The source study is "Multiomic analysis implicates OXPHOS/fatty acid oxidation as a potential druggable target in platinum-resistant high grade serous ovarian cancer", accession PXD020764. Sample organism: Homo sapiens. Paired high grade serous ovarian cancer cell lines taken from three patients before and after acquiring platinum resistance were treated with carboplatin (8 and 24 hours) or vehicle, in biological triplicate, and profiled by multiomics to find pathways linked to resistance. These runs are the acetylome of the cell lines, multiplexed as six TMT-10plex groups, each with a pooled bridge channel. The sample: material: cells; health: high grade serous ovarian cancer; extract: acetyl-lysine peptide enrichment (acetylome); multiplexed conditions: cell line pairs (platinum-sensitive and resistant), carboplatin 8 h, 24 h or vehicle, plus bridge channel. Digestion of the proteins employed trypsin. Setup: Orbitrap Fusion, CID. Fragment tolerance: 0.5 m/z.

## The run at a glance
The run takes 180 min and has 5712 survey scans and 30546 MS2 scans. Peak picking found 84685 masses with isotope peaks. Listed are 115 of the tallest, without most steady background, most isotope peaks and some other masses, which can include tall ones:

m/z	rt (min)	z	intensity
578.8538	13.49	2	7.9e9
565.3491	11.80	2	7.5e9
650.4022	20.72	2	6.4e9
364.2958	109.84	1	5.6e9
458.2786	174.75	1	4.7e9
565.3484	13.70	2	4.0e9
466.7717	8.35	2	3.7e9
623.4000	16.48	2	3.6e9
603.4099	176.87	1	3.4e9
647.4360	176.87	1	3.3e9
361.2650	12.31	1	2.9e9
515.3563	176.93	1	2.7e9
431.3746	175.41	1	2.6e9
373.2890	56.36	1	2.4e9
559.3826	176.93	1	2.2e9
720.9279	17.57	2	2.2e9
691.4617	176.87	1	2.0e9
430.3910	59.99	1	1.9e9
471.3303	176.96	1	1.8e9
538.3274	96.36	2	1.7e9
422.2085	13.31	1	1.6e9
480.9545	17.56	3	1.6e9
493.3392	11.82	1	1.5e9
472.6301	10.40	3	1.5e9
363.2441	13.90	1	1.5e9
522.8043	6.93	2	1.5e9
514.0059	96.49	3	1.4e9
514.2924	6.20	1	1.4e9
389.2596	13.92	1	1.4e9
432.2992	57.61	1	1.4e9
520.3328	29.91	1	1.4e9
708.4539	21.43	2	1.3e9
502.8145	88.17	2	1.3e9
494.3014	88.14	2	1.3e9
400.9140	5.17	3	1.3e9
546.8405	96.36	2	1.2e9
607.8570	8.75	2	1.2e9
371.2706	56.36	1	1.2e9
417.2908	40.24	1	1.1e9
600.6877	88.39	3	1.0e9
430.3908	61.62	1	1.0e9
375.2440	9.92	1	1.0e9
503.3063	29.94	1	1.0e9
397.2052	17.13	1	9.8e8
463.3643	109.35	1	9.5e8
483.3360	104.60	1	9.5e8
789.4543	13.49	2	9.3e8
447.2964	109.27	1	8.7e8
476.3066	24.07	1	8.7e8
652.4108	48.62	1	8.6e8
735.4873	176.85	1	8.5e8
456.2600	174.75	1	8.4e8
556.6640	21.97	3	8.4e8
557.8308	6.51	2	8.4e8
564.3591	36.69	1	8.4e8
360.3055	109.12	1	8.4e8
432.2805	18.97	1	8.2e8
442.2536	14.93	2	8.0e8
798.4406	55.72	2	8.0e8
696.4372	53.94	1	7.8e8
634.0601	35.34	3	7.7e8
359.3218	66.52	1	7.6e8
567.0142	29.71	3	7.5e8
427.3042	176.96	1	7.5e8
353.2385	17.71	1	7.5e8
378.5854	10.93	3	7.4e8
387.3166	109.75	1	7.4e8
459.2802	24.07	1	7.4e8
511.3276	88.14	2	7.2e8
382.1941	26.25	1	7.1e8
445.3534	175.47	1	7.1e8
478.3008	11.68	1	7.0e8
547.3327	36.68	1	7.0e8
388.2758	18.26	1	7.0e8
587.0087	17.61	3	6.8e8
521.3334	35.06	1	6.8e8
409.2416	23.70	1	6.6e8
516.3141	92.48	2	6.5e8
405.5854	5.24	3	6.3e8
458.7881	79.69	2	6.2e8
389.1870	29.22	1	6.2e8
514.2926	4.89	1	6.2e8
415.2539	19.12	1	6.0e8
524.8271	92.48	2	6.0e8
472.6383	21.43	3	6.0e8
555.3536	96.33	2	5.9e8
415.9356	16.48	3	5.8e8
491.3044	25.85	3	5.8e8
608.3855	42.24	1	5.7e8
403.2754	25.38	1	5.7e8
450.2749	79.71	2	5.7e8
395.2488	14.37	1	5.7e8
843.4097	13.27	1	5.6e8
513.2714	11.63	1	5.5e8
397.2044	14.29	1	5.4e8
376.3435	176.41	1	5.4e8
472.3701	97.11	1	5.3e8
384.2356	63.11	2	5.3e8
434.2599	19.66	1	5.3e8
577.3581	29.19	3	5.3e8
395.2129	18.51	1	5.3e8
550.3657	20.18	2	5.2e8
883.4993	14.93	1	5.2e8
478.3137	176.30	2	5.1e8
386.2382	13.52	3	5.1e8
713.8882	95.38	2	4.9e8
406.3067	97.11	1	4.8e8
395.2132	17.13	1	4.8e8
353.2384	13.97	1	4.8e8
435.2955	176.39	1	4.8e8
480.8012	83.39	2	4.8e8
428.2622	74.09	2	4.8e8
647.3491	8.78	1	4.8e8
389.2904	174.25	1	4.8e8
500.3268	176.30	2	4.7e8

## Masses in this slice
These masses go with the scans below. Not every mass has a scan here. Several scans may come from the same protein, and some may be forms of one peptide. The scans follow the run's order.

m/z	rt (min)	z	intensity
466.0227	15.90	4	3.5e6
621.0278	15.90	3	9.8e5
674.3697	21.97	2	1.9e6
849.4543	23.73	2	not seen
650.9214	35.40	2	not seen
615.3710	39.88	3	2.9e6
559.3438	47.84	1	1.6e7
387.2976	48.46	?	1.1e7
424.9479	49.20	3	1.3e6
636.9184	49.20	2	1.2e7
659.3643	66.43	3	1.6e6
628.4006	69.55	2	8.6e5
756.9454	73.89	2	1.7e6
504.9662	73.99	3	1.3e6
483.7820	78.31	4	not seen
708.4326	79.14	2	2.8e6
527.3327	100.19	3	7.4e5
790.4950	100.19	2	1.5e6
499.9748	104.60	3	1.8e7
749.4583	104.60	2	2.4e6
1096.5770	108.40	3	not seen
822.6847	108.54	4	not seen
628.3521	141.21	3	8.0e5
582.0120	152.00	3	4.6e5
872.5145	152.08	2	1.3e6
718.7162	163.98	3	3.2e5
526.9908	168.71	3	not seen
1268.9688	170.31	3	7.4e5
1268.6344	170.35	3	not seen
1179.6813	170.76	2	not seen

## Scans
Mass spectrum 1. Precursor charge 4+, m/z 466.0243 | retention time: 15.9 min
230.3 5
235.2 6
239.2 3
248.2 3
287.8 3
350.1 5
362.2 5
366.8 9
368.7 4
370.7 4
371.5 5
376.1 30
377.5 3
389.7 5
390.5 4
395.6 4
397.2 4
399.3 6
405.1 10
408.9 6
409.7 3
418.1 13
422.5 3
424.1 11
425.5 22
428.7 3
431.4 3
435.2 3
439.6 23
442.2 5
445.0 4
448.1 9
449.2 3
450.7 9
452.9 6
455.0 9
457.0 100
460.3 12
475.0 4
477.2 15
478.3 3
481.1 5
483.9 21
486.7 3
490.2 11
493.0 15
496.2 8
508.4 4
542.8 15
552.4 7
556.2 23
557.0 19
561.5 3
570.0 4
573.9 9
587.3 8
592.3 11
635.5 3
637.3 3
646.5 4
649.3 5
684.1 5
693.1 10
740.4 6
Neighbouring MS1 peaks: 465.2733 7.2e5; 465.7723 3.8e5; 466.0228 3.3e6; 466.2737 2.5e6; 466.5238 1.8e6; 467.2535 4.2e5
Matched peaks: 376.1 y1+; 405.1 b8+++; 424.1 b9+++ or b2-H2O+; 439.6 b5++; 442.2 b2+; 460.3 y2-NH3+; 477.2 y2+; 478.3 y2+ isotope; 493.0 y7++; 496.2 b11+++; 556.2 b7++; 592.3 y3+; 649.3 y4+; 693.1 b10++; 740.4 b4+
Possible peptides:
1. [TMT6plex]-IVQK[Acetyl]HPHTGDTK[TMT6plex]	0.99

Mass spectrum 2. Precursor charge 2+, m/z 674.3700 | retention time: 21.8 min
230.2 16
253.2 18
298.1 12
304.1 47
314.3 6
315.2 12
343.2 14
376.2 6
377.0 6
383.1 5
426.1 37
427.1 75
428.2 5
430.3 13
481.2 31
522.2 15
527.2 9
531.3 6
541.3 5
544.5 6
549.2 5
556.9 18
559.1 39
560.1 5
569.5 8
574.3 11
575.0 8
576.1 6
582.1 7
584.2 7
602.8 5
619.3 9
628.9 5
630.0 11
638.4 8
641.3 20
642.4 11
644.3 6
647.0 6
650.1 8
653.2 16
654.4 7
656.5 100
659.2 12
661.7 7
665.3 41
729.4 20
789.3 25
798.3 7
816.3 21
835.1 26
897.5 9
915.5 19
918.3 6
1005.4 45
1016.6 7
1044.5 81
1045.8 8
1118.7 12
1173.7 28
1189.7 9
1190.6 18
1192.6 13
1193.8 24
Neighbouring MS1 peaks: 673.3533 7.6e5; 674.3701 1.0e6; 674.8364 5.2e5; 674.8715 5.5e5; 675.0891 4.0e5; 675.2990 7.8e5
Matched peaks: 304.1 y2+; 315.2 a1+; 343.2 b1+; 430.3 b2+; 531.3 a3+; 541.3 b3-H2O+; 559.1 b3+; 560.1 b3+ isotope; 619.3 y5+; 665.3 prec-H2O++; 729.4 b4+; 789.3 y6+; 798.3 b5-H2O+; 816.3 b5+; 897.5 b6-H2O+; 915.5 b6+; 918.3 y7+; 1005.4 y8+; 1016.6 a7+; 1044.5 b7+; 1173.7 b8+
Possible peptides:
1. [TMT6plex]-LSEK[Acetyl]SVEER	0.99

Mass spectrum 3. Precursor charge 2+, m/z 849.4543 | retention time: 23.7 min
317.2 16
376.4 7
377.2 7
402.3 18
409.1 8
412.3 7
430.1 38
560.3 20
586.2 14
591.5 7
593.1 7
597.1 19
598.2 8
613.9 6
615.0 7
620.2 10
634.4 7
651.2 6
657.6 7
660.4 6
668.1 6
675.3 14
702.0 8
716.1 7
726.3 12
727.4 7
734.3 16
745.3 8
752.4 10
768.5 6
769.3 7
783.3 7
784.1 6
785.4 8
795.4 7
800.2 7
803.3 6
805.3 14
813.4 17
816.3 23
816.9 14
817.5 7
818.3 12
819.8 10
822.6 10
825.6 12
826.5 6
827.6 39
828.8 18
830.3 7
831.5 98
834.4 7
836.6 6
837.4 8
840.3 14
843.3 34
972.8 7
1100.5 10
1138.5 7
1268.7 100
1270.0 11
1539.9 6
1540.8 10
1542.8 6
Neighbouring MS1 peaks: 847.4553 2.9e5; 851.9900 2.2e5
Matched peaks: 317.2 b1+; 402.3 a2+; 412.3 b2-H2O+; 430.1 b2+; 560.3 y5+; 586.2 y12++; 726.3 b6+; 727.4 b6+ isotope; 837.4 b7-H2O+; 840.3 prec-H2O++; 843.3 y8+; 1100.5 y11+; 1138.5 b10+; 1268.7 y13+
Possible peptides:
1. [TMT6plex]-SIPAGAEPGEK[Acetyl]GSAR	0.99

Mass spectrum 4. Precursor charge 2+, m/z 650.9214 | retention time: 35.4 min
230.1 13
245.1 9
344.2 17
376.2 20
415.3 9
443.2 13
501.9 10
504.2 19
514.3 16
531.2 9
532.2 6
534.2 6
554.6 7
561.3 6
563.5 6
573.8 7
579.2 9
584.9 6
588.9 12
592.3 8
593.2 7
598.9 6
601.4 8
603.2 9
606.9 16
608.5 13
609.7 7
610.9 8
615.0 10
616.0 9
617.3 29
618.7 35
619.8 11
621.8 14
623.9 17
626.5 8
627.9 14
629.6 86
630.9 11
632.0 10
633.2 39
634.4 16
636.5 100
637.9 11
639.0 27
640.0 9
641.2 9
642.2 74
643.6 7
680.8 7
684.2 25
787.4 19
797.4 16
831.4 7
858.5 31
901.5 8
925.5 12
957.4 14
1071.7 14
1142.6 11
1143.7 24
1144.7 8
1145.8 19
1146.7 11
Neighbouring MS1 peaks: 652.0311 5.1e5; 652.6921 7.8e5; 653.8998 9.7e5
Matched peaks: 344.2 b1+; 376.2 y1+; 415.3 a2+; 443.2 b2+; 504.2 y2+; 514.3 b3+; 617.3 y3+; 642.2 prec-H2O++; 684.2 b4+; 787.4 y4+; 797.4 b5+; 858.5 y5+; 925.5 b6+
Possible peptides:
1. [TMT6plex]-NVAK[Acetyl]LQK[TMT6plex]	0.99

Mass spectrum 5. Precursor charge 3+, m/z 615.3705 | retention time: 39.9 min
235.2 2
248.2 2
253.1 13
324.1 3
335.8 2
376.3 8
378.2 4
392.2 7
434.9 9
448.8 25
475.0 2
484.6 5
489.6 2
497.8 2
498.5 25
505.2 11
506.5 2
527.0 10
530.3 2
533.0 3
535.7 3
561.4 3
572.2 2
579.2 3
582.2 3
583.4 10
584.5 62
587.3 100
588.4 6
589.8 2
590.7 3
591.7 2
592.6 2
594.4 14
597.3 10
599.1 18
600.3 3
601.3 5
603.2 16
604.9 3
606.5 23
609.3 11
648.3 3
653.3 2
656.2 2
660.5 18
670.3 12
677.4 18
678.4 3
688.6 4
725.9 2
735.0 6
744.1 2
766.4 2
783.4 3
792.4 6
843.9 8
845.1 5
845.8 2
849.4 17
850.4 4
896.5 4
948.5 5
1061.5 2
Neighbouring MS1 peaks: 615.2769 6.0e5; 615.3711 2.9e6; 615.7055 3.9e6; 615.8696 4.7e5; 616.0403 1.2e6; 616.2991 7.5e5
Matched peaks: 253.1 y2++; 376.3 y1+; 392.2 b5++; 448.8 b6++; 498.5 b7++; 505.2 y2+; 527.0 b8++; 584.5 b9++; 606.5 y3+; 609.3 prec-H2O+++; 670.3 b4+ or b11++; 677.4 y4+; 678.4 y4+ isotope; 735.0 b12++; 783.4 b5+; 792.4 y5+; 849.4 y6+; 850.4 y6+ isotope; 896.5 b6+; 948.5 y7+
Possible peptides:
1. [TMT6plex]-RGGK[Acetyl]IIVGDATEK[TMT6plex]	0.99

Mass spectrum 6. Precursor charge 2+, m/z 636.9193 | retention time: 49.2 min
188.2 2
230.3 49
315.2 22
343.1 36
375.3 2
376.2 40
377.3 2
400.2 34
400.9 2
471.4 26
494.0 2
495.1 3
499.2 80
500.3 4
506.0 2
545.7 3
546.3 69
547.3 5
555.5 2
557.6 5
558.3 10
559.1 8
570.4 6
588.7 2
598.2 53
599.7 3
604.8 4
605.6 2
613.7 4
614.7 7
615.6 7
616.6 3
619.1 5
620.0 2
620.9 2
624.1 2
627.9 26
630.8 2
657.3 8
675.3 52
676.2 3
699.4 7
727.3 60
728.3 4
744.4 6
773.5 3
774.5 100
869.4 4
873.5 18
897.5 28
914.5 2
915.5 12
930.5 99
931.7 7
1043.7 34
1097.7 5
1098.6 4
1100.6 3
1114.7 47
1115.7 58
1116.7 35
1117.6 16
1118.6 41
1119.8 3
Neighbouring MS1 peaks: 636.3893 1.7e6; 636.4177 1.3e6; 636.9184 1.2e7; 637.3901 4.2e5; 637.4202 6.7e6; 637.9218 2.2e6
Matched peaks: 315.2 a1+; 343.1 b1+; 376.2 y1+; 377.3 y1+ isotope; 400.2 b2+; 471.4 a3+; 499.2 b3+; 500.3 b3+ isotope; 546.3 y2+; 547.3 y2+ isotope; 570.4 a4+; 598.2 b4+; 627.9 prec-H2O++; 657.3 y3-H2O+; 675.3 y3+; 676.2 y3+ isotope; 699.4 a5+; 727.3 b5+; 728.3 b5+ isotope; 774.5 y4+; 873.5 y5+; 897.5 b6+; 930.5 y6+; 931.7 y6+ isotope
Possible peptides:
1. [TMT6plex]-LGVVEK[Acetyl]K[TMT6plex]	0.99

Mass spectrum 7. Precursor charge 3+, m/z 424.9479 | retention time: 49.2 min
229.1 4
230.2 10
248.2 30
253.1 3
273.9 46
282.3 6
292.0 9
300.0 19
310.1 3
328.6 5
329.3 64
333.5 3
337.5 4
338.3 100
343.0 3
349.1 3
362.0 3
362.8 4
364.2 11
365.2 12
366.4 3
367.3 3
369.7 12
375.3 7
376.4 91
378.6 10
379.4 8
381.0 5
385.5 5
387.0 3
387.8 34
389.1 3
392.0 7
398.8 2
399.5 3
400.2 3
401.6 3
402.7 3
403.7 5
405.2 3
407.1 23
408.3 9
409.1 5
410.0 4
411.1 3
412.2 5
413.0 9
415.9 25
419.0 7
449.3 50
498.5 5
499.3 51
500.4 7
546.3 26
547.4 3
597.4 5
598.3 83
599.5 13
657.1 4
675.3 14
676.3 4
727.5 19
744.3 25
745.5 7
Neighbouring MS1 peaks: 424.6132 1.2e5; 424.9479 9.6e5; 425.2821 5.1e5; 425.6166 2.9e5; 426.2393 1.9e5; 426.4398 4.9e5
Same neutral mass as scan 6, at another charge and at about the same time. Shared peaks include scan 6's b2+, b3+, b4+, b5+, y1+, y2+ and y3+.
Matched peaks: 273.9 y2++; 292.0 y5+++; 300.0 b4++; 338.3 y3++; 364.2 b5++; 376.4 y1+; 387.8 y4++; 400.2 b2+; 449.3 b6++; 499.3 b3+; 500.4 b3+ isotope; 546.3 y2+; 547.4 y2+ isotope; 598.3 b4+; 599.5 b4+ isotope; 675.3 y3+; 676.3 y3+ isotope; 727.5 b5+
Possible peptides:
1. [TMT6plex]-LGVVEK[Acetyl]K[TMT6plex]	0.98

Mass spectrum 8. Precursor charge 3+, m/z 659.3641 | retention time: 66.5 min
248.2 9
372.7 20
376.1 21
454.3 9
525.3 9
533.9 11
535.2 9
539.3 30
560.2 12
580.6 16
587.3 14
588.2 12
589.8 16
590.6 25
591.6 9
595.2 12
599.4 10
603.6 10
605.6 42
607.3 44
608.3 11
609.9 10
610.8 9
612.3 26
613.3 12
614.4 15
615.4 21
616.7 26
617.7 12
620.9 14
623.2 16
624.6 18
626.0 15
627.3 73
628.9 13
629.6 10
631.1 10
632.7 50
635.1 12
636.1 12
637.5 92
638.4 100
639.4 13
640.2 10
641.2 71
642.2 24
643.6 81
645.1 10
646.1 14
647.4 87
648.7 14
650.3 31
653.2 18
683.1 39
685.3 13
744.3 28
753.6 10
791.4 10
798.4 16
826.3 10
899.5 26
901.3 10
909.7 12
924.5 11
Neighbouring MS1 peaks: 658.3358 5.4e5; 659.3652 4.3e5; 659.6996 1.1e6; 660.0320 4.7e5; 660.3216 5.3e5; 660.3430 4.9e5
Matched peaks: 372.7 b4++; 454.3 b5++; 535.2 y9++; 539.3 b6++; 589.8 b7++; 607.3 b3+; 608.3 b3+ isotope; 612.3 y5+; 613.3 y5+ isotope; 616.7 y10++; 638.4 b8-H2O++; 647.4 b8++; 683.1 b9++; 685.3 y11++; 744.3 b4+; 798.4 y7+; 899.5 y8+
Possible peptides:
1. [TMT6plex]-YTLHYK[Acetyl]TDAPLNIR	0.99

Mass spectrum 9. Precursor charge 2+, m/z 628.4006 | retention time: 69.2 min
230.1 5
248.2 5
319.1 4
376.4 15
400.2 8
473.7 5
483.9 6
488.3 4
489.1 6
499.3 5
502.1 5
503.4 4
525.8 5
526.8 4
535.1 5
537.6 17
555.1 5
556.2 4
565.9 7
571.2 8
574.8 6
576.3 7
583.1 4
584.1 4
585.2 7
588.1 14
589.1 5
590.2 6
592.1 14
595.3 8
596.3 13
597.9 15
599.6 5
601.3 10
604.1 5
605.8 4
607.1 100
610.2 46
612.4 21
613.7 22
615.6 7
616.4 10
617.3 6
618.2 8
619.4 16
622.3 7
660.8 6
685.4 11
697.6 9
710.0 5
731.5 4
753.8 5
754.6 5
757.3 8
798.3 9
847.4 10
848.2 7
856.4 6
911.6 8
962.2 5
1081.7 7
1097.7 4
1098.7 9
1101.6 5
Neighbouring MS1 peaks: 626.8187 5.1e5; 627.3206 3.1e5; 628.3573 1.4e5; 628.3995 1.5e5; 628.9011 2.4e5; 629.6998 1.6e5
Matched peaks: 400.2 b2+; 499.3 b3+; 619.4 prec-H2O++; 685.4 b5+; 757.3 y6+; 798.3 b6+; 856.4 y7+; 911.6 b7+; 1081.7 b8+
Possible peptides:
1. [TMT6plex]-GLVGEIIK[Acetyl]R	0.90

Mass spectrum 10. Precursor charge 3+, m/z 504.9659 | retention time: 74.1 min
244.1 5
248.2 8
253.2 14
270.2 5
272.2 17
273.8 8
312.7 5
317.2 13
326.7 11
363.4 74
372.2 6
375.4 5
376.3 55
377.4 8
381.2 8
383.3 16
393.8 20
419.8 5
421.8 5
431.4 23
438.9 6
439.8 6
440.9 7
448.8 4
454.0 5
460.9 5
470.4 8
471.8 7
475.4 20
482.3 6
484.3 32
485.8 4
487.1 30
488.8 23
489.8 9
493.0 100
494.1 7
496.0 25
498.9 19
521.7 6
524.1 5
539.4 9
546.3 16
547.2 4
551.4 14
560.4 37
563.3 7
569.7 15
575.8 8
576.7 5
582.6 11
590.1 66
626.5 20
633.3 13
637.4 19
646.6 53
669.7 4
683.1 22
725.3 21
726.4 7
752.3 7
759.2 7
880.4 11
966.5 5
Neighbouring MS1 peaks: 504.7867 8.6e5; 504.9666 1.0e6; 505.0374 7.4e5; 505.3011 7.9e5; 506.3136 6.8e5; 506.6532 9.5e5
Matched peaks: 273.8 y2++; 317.2 y3++; 376.3 y1+; 381.2 y4++; 438.9 y5++; 440.9 b5++; 475.4 b6-H2O++; 484.3 b6++; 498.9 prec-H2O+++; 524.1 b2+; 546.3 y2+; 547.2 y2+ isotope; 569.7 b7++; 633.3 y3+; 637.4 b3+; 752.3 b4+; 880.4 b5+
Possible peptides:
1. [TMT6plex]-FFIDQSK[Acetyl]K[TMT6plex]	0.99

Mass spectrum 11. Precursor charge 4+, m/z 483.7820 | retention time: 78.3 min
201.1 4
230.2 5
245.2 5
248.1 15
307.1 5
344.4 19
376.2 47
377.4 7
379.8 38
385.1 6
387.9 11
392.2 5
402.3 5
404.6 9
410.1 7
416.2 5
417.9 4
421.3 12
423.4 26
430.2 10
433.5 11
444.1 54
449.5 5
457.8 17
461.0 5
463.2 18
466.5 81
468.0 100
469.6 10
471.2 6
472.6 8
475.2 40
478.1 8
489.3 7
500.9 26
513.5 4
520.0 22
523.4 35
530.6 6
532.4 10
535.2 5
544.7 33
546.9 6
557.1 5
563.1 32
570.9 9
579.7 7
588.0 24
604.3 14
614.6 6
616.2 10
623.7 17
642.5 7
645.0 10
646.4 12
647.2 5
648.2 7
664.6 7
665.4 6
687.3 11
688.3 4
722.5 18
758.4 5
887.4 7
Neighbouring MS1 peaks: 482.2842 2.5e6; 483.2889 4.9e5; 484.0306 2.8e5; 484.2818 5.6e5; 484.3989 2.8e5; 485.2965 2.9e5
Matched peaks: 376.2 y1+; 377.4 y1+ isotope; 379.8 b6++; 387.9 y4++; 416.2 b2+; 423.4 y5++; 444.1 b7++; 463.2 y11+++; 471.2 y2-H2O+; 489.3 y2+; 500.9 b8++; 523.4 y7++; 544.7 b9++; 570.9 b10-H2O++; 588.0 y8++; 604.3 y3+; 616.2 b4+; 623.7 y9++; 687.3 b5+; 688.3 b5+ isotope; 722.5 b12++; 758.4 b6+; 887.4 b7+
Possible peptides:
1. [TMT6plex]-SVEAAAELSAK[Acetyl]DLK[TMT6plex]	0.99

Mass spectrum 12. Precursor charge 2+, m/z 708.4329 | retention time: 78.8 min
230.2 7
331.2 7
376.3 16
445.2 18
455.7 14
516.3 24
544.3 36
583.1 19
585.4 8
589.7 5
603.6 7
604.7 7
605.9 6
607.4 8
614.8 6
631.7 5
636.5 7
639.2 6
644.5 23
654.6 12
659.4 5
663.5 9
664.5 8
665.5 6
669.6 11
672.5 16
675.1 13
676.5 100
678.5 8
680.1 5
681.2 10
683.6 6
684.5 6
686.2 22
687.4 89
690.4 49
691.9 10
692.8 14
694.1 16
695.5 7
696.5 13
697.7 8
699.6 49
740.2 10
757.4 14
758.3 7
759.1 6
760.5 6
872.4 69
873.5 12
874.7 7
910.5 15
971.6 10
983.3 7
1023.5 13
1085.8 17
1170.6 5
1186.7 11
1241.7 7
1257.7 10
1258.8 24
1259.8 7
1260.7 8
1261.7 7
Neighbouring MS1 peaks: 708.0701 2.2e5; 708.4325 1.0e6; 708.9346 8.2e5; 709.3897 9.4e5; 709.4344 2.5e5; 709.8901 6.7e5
Matched peaks: 331.2 b1+; 445.2 b2+; 516.3 a3+; 544.3 b3+; 659.4 y5-NH3+; 676.5 y5+; 699.6 prec-H2O++; 757.4 y6-H2O+; 758.3 y6-H2O+ isotope; 872.4 y7+; 873.5 y7+ isotope; 910.5 b6+; 971.6 y8+; 1023.5 b7+; 1170.6 b8+; 1241.7 b9+
Possible peptides:
1. [TMT6plex]-TNVPVK[Acetyl]LFAR	0.99

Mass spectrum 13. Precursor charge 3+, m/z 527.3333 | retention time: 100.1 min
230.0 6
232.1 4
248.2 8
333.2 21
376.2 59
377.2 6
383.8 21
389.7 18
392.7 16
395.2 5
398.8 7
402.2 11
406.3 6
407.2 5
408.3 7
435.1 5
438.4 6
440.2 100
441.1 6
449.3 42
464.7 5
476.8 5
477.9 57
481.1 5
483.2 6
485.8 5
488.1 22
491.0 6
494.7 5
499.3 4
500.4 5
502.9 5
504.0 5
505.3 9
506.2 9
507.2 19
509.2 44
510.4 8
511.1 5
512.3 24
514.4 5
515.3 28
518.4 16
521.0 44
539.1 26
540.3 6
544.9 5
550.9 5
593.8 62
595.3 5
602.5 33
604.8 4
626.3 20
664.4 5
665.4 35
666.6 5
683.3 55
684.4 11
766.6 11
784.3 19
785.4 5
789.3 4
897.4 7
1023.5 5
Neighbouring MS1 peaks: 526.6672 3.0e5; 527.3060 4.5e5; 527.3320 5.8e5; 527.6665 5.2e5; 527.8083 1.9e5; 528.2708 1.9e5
Matched peaks: 376.2 y1+; 377.2 y1+ isotope; 383.8 b5-H2O++; 389.7 y5-H2O++; 392.7 b5++; 398.8 y5++; 449.3 b6++ or y6++; 477.9 b7++; 506.2 y7++; 512.3 b8-H2O++; 539.1 y2+; 540.3 y2+ isotope; 593.8 b9-H2O++; 602.5 b9++; 626.3 y3+; 683.3 y4+; 684.4 y4+ isotope; 784.3 b5+; 785.4 b5+ isotope
Possible peptides:
1. [TMT6plex]-NILLTIGSYK[TMT6plex]	0.99

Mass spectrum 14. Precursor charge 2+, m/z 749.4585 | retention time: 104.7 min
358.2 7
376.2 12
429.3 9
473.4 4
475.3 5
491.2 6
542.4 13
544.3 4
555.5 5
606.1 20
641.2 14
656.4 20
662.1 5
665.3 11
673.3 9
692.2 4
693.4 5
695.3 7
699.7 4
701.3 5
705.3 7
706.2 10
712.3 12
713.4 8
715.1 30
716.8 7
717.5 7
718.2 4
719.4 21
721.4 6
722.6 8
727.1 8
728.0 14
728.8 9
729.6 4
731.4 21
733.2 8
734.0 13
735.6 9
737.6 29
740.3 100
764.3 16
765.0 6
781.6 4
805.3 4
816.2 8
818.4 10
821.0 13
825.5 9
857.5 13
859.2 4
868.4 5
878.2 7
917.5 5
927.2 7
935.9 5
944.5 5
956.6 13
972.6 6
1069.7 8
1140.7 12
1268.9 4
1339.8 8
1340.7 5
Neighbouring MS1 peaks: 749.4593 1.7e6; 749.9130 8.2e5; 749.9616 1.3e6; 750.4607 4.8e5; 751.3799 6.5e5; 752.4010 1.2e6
Matched peaks: 358.2 b1+; 429.3 b2+; 542.4 b3+; 606.1 b9++; 641.2 b4+; 656.4 y5-NH3+; 673.3 y5+; 695.3 b5-NH3+; 712.3 b5+; 740.3 prec-H2O++; 825.5 b6+; 857.5 y7+; 944.5 a7+; 956.6 y8+; 972.6 b7+; 1069.7 y9+; 1140.7 y10+
Possible peptides:
1. [TMT6plex]-QALVAIFTHLR	0.99

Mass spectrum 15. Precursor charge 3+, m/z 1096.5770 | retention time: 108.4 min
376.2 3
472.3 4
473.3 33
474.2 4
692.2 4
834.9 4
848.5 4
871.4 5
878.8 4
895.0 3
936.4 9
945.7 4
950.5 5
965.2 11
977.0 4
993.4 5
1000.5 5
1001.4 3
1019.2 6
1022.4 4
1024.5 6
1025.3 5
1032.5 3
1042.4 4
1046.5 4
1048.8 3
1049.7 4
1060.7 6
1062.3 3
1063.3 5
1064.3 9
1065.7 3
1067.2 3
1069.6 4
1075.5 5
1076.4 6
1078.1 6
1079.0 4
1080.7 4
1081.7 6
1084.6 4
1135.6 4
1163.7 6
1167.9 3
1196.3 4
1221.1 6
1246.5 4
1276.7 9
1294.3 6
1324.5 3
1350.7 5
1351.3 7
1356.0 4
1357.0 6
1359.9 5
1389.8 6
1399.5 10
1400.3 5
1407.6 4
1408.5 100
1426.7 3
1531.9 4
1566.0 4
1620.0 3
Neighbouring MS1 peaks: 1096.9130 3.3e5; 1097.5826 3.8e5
Matched peaks: 376.2 y1+; 472.3 b2+; 473.3 y2+; 474.2 y2+ isotope; 692.2 b4+; 834.9 y13++; 848.5 y5+; 936.4 b6+; 965.2 b15++; 1046.5 b7-H2O+; 1063.3 y17++; 1064.3 b7+; 1075.5 y7+; 1163.7 b8+; 1276.7 b9+; 1294.3 b21++; 1350.7 b22++; 1359.9 y10+; 1389.8 b10+; 1399.5 b23-H2O++ or y23-H2O++; 1408.5 b23++ or y23++; 1531.9 y12+; 1620.0 b12+
Possible peptides:
1. [TMT6plex]-IEGYEDQVLITEHGDLGNGK[Acetyl]FLDPK[TMT6plex]	0.99

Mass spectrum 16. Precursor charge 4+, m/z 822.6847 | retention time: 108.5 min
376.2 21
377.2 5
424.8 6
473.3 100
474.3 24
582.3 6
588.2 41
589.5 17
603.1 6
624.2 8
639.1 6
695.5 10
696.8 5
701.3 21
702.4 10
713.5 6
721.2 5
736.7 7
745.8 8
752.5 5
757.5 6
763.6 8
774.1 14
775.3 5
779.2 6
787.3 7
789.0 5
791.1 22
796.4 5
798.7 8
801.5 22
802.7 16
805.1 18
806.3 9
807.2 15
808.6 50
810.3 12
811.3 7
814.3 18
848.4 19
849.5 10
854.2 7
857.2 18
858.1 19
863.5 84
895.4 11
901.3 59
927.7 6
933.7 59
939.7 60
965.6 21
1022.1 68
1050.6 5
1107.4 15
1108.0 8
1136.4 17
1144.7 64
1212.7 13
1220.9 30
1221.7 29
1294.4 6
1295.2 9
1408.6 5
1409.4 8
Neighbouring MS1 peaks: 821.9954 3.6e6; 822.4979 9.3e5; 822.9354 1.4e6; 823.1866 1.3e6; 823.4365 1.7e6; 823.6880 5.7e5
Same neutral mass as scan 15, in a different charge state and at about the same time. The peaks in common include that scan's y1+, y2+ and y5+.
Matched peaks: 376.2 y1+; 377.2 y1+ isotope; 424.8 y5++; 473.3 y2+; 474.3 y2+ isotope; 582.3 b8++; 588.2 y3+; 624.2 y9++; 695.5 b10++; 701.3 y4+; 702.4 y4+ isotope; 757.5 y12-H2O++; 801.5 b12-H2O++; 810.3 b12++; 814.3 b20+++; 848.4 y5+; 849.5 y5+ isotope; 939.7 y23+++; 1107.4 b18++; 1220.9 b20++
Possible peptides:
1. [TMT6plex]-IEGYEDQVLITEHGDLGNGK[Acetyl]FLDPK[TMT6plex]	0.90

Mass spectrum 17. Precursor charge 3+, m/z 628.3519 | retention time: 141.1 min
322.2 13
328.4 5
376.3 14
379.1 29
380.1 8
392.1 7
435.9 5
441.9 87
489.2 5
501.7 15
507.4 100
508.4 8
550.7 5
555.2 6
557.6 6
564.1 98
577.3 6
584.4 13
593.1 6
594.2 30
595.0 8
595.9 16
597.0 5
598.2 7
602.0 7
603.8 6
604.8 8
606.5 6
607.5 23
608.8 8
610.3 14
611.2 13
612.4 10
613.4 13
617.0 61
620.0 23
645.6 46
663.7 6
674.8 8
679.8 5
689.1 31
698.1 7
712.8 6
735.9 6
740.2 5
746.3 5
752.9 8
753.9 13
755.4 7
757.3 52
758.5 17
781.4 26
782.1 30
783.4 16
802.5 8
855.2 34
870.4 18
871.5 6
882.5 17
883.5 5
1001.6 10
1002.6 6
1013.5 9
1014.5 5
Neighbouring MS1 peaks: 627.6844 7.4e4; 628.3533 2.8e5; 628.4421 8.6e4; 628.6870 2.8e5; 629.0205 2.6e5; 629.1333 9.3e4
Matched peaks: 322.2 y2+; 379.1 y3+; 380.1 y3+ isotope; 435.9 y7++; 441.9 b6++; 489.2 y4-H2O+; 501.7 y8++; 507.4 b7++ or y4+; 550.7 y9++; 564.1 b8++; 577.3 y5-NH3+; 584.4 b3+; 594.2 y5+; 595.0 y5+ isotope; 645.6 b9++; 679.8 b10-H2O++; 689.1 b10++; 752.9 b11++; 757.3 y6+; 758.5 y6+ isotope; 781.4 b12++; 783.4 b5+; 855.2 b13++; 870.4 y7+; 871.5 y7+ isotope; 882.5 b6+; 883.5 b6+ isotope; 1001.6 y8+; 1002.6 y8+ isotope; 1013.5 b7+; 1014.5 b7+ isotope
Possible peptides:
1. [TMT6plex]-QLIAQVMLYSQGFR	0.99

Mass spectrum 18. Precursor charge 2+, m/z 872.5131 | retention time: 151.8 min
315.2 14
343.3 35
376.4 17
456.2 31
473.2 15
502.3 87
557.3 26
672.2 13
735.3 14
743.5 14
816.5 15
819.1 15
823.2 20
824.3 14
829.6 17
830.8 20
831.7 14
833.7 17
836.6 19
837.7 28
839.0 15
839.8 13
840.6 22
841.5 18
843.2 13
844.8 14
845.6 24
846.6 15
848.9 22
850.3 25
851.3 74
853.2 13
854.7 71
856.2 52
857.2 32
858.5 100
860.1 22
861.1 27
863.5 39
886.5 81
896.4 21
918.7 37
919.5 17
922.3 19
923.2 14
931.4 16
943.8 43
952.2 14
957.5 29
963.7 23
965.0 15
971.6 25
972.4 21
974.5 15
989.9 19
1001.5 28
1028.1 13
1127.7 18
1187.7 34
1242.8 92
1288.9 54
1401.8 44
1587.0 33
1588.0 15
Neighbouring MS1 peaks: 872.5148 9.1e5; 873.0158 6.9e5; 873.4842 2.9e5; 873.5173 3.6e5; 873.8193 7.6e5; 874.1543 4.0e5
Matched peaks: 315.2 a1+; 343.3 b1+; 456.2 b2+; 502.3 y4+; 557.3 b3+; 743.5 b4+; 840.6 b5-H2O+; 858.5 b5+; 863.5 prec-H2O++; 886.5 y7+; 957.5 b6+; 1001.5 y8+; 1127.7 b7+; 1187.7 y9+; 1288.9 y10+; 1401.8 y11+
Possible peptides:
1. [TMT6plex]-LLTWDVK[Acetyl]DTLLR	0.99

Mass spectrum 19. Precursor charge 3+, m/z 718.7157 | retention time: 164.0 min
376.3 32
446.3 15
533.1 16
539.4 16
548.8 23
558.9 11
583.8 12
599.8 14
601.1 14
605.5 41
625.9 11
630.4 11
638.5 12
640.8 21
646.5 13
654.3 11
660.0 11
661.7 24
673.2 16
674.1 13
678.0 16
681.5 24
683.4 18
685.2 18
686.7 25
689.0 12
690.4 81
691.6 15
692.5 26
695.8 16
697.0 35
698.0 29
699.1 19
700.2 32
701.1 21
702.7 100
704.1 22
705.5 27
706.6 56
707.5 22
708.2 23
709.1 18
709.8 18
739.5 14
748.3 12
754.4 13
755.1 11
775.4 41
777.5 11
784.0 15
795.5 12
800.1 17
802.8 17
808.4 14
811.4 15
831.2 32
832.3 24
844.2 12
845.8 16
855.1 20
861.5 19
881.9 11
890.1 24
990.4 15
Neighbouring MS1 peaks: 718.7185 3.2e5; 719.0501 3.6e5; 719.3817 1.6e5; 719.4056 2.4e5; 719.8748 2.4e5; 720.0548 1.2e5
Matched peaks: 446.3 y4+; 533.1 y5+; 583.8 b8++; 640.8 b9++; 646.5 y6+; 690.4 b10++; 704.1 y13++; 748.3 b4+; 755.1 b11++; 775.4 y7+; 777.5 y14++; 855.1 b13++; 861.5 b5+
Possible peptides:
1. [TMT6plex]-ELEFLSM[Oxidation]ANVELSSLAR	0.90

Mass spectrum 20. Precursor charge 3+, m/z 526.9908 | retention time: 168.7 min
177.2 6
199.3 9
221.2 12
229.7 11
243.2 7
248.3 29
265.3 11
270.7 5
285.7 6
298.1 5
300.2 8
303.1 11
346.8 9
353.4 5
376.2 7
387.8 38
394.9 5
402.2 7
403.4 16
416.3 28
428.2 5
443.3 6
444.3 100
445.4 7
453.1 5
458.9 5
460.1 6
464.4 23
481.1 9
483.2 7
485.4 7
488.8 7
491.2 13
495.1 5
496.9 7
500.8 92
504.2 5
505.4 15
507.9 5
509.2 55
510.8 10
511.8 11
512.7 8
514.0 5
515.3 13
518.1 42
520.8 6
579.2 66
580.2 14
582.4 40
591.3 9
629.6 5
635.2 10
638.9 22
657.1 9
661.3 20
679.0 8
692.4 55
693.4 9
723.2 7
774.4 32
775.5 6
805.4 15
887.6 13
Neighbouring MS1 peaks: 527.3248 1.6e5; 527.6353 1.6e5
Matched peaks: 303.1 y2+; 346.8 y5++; 387.8 b5++; 403.4 y6++; 416.3 y3+; 444.3 b6++; 500.8 b7++; 579.2 y4+; 580.2 y4+ isotope; 582.4 b8++; 638.9 b9++; 661.3 b4+; 692.4 y5+; 693.4 y5+ isotope; 774.4 b5+; 775.5 b5+ isotope; 805.4 y6+; 887.6 b6+
Possible peptides:
1. [TMT6plex]-VFANILLYIQR	0.99

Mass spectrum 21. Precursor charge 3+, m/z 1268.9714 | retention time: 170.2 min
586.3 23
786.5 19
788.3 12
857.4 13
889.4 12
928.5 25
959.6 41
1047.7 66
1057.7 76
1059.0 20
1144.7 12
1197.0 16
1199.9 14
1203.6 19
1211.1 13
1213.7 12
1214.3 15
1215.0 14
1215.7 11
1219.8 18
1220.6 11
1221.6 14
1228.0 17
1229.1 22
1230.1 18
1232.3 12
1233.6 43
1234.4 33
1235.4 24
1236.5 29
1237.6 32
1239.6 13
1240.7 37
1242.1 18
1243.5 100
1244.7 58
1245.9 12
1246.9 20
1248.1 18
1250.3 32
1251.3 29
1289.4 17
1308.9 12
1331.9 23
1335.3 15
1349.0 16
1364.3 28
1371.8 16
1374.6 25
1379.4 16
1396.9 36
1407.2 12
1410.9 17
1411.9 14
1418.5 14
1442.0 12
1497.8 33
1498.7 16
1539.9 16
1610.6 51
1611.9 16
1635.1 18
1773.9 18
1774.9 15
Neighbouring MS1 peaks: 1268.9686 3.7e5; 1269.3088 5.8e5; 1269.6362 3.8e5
Matched peaks: 586.3 b3+; 786.5 b5+; 788.3 y6+; 857.4 b6+; 889.4 y7+; 928.5 b7+; 959.6 b15++ or y23+++; 1047.7 y9+; 1057.7 b8+; 1197.0 y19++; 1215.7 a9+ or y10-H2O+; 1233.6 y10+; 1234.4 y10+ isotope; 1243.5 b9+; 1244.7 b9+ isotope; 1374.6 y22++; 1379.4 b21++; 1396.9 y11+; 1497.8 y12+; 1498.7 y12+ isotope; 1539.9 b12+; 1610.6 y13+; 1635.1 b26++; 1773.9 y14+; 1774.9 y14+ isotope
Possible peptides:
1. [TMT6plex]-QIDTVAAEWPAQTNYLYLTYWGTTHDLTFR at M+1	0.98

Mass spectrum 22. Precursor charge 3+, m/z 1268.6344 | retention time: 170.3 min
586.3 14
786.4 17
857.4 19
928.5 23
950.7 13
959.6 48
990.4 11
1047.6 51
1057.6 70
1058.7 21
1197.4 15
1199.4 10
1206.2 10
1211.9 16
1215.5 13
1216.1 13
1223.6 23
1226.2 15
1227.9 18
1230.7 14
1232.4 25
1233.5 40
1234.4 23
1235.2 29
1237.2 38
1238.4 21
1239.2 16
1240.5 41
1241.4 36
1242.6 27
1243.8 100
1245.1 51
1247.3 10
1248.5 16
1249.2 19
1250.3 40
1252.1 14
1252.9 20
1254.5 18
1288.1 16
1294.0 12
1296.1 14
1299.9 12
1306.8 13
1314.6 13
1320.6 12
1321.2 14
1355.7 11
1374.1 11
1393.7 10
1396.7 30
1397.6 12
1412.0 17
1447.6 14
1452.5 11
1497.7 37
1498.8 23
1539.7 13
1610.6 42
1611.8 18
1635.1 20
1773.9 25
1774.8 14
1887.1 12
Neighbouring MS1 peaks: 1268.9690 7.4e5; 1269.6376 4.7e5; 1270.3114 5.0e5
Matched peaks: 586.3 b3+; 786.4 b5+; 928.5 b7+; 950.7 b15-H2O++; 959.6 b15++; 1047.6 y9+; 1057.6 b8+; 1058.7 b8+ isotope; 1197.4 y19++; 1223.6 y20-H2O++; 1233.5 y10+; 1234.4 y10+ isotope; 1243.8 b9+; 1374.1 y22++; 1393.7 b11-H2O+; 1396.7 y11+; 1397.6 y11+ isotope; 1497.7 y12+; 1498.8 y12+ isotope; 1635.1 b26++; 1773.9 y14+; 1774.8 y14+ isotope; 1887.1 y15+
Possible peptides:
1. [TMT6plex]-QIDTVAAEWPAQTNYLYLTYWGTTHDLTFR	0.99

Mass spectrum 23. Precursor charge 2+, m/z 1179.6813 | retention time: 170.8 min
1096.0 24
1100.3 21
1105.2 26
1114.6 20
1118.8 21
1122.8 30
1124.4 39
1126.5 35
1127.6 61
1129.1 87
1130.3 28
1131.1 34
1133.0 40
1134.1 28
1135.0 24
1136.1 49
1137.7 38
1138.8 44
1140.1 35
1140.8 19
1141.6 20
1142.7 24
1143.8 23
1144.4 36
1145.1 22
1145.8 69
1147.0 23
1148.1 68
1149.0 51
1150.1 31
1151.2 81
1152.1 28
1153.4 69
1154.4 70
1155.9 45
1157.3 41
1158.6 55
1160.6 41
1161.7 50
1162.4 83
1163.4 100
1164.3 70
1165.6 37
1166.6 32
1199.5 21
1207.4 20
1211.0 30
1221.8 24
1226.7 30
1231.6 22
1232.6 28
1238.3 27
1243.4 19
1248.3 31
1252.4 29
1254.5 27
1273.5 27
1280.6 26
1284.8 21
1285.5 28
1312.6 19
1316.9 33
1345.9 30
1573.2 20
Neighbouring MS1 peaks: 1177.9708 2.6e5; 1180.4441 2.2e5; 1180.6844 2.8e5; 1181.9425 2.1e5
Matched peaks: 1127.6 b8+; 1231.6 y10+
Possible peptides:
1. [TMT6plex]-LELSDNIISGGLEVLAEK[TMT6plex]	0.60

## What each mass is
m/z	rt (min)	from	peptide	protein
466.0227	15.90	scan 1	[TMT6plex]-IVQK[Acetyl]HPHTGDTK[TMT6plex]	DAP
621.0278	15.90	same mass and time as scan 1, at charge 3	[TMT6plex]-IVQK[Acetyl]HPHTGDTK[TMT6plex]	DAP
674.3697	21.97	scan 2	[TMT6plex]-LSEK[Acetyl]SVEER	TMPO
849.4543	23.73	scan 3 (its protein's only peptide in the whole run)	[TMT6plex]-SIPAGAEPGEK[Acetyl]GSAR	JPT2 (rests on one peptide)
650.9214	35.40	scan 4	[TMT6plex]-NVAK[Acetyl]LQK[TMT6plex]	DYNC1H1
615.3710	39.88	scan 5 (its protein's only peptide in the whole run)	[TMT6plex]-RGGK[Acetyl]IIVGDATEK[TMT6plex]	RBM17 (rests on one peptide)
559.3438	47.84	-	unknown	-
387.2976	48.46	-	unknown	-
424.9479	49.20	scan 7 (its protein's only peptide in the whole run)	[TMT6plex]-LGVVEK[Acetyl]K[TMT6plex]	GNPAT (rests on one peptide)
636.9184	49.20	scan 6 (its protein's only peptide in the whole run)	[TMT6plex]-LGVVEK[Acetyl]K[TMT6plex]	GNPAT (rests on one peptide)
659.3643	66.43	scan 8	[TMT6plex]-YTLHYK[Acetyl]TDAPLNIR	TRAP1
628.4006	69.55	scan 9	[TMT6plex]-GLVGEIIK[Acetyl]R	NME2 (or a close relative)
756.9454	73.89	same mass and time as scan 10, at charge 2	[TMT6plex]-FFIDQSK[Acetyl]K[TMT6plex]	TRAP1
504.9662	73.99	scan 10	[TMT6plex]-FFIDQSK[Acetyl]K[TMT6plex]	TRAP1
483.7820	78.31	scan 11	[TMT6plex]-SVEAAAELSAK[Acetyl]DLK[TMT6plex]	PTMS
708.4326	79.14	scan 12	[TMT6plex]-TNVPVK[Acetyl]LFAR	RALY
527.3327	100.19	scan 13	[TMT6plex]-NILLTIGSYK[TMT6plex]	CAD
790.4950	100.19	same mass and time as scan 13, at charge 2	[TMT6plex]-NILLTIGSYK[TMT6plex]	CAD
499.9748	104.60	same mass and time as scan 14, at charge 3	[TMT6plex]-QALVAIFTHLR	DYNC1H1
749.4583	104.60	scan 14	[TMT6plex]-QALVAIFTHLR	DYNC1H1
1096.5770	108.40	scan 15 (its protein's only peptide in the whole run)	[TMT6plex]-IEGYEDQVLITEHGDLGNGK[Acetyl]FLDPK[TMT6plex]	CAPZA2 (rests on one peptide)
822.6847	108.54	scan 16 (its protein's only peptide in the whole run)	[TMT6plex]-IEGYEDQVLITEHGDLGNGK[Acetyl]FLDPK[TMT6plex]	CAPZA2 (rests on one peptide)
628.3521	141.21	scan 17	[TMT6plex]-QLIAQVMLYSQGFR	DYNC1H1
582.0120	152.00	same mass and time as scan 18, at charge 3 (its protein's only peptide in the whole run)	[TMT6plex]-LLTWDVK[Acetyl]DTLLR	HDHD3 (rests on one peptide)
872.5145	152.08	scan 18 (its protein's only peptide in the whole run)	[TMT6plex]-LLTWDVK[Acetyl]DTLLR	HDHD3 (rests on one peptide)
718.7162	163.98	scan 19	[TMT6plex]-ELEFLSM[Oxidation]ANVELSSLAR	ANP32E
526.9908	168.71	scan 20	[TMT6plex]-VFANILLYIQR	EIF3L
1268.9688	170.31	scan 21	[TMT6plex]-QIDTVAAEWPAQTNYLYLTYWGTTHDLTFR at M+1	CAD
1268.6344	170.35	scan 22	[TMT6plex]-QIDTVAAEWPAQTNYLYLTYWGTTHDLTFR	CAD
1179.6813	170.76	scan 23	[TMT6plex]-LELSDNIISGGLEVLAEK[TMT6plex] (uncertain)	ANP32E, if the peptide is right

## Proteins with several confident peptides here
- Scans 4, 14 and 17: 3 peptides of Cytoplasmic dynein 1 heavy chain 1 (DYNC1H1, Q14204). These scans cover residues 355-365, 1646-1652 and 2047-2060 of its 4646 residues.
- Scans 8 and 10: 2 peptides of Heat shock protein 75 kDa, mitochondrial (TRAP1, Q12931). These scans cover residues 327-340 and 425-432 of its 704 residues.
- Scans 13, 21 and 22: 2 peptides of Multifunctional protein CAD (CAD, P27708). These scans cover residues 902-931 and 1314-1323 of its 2225 residues.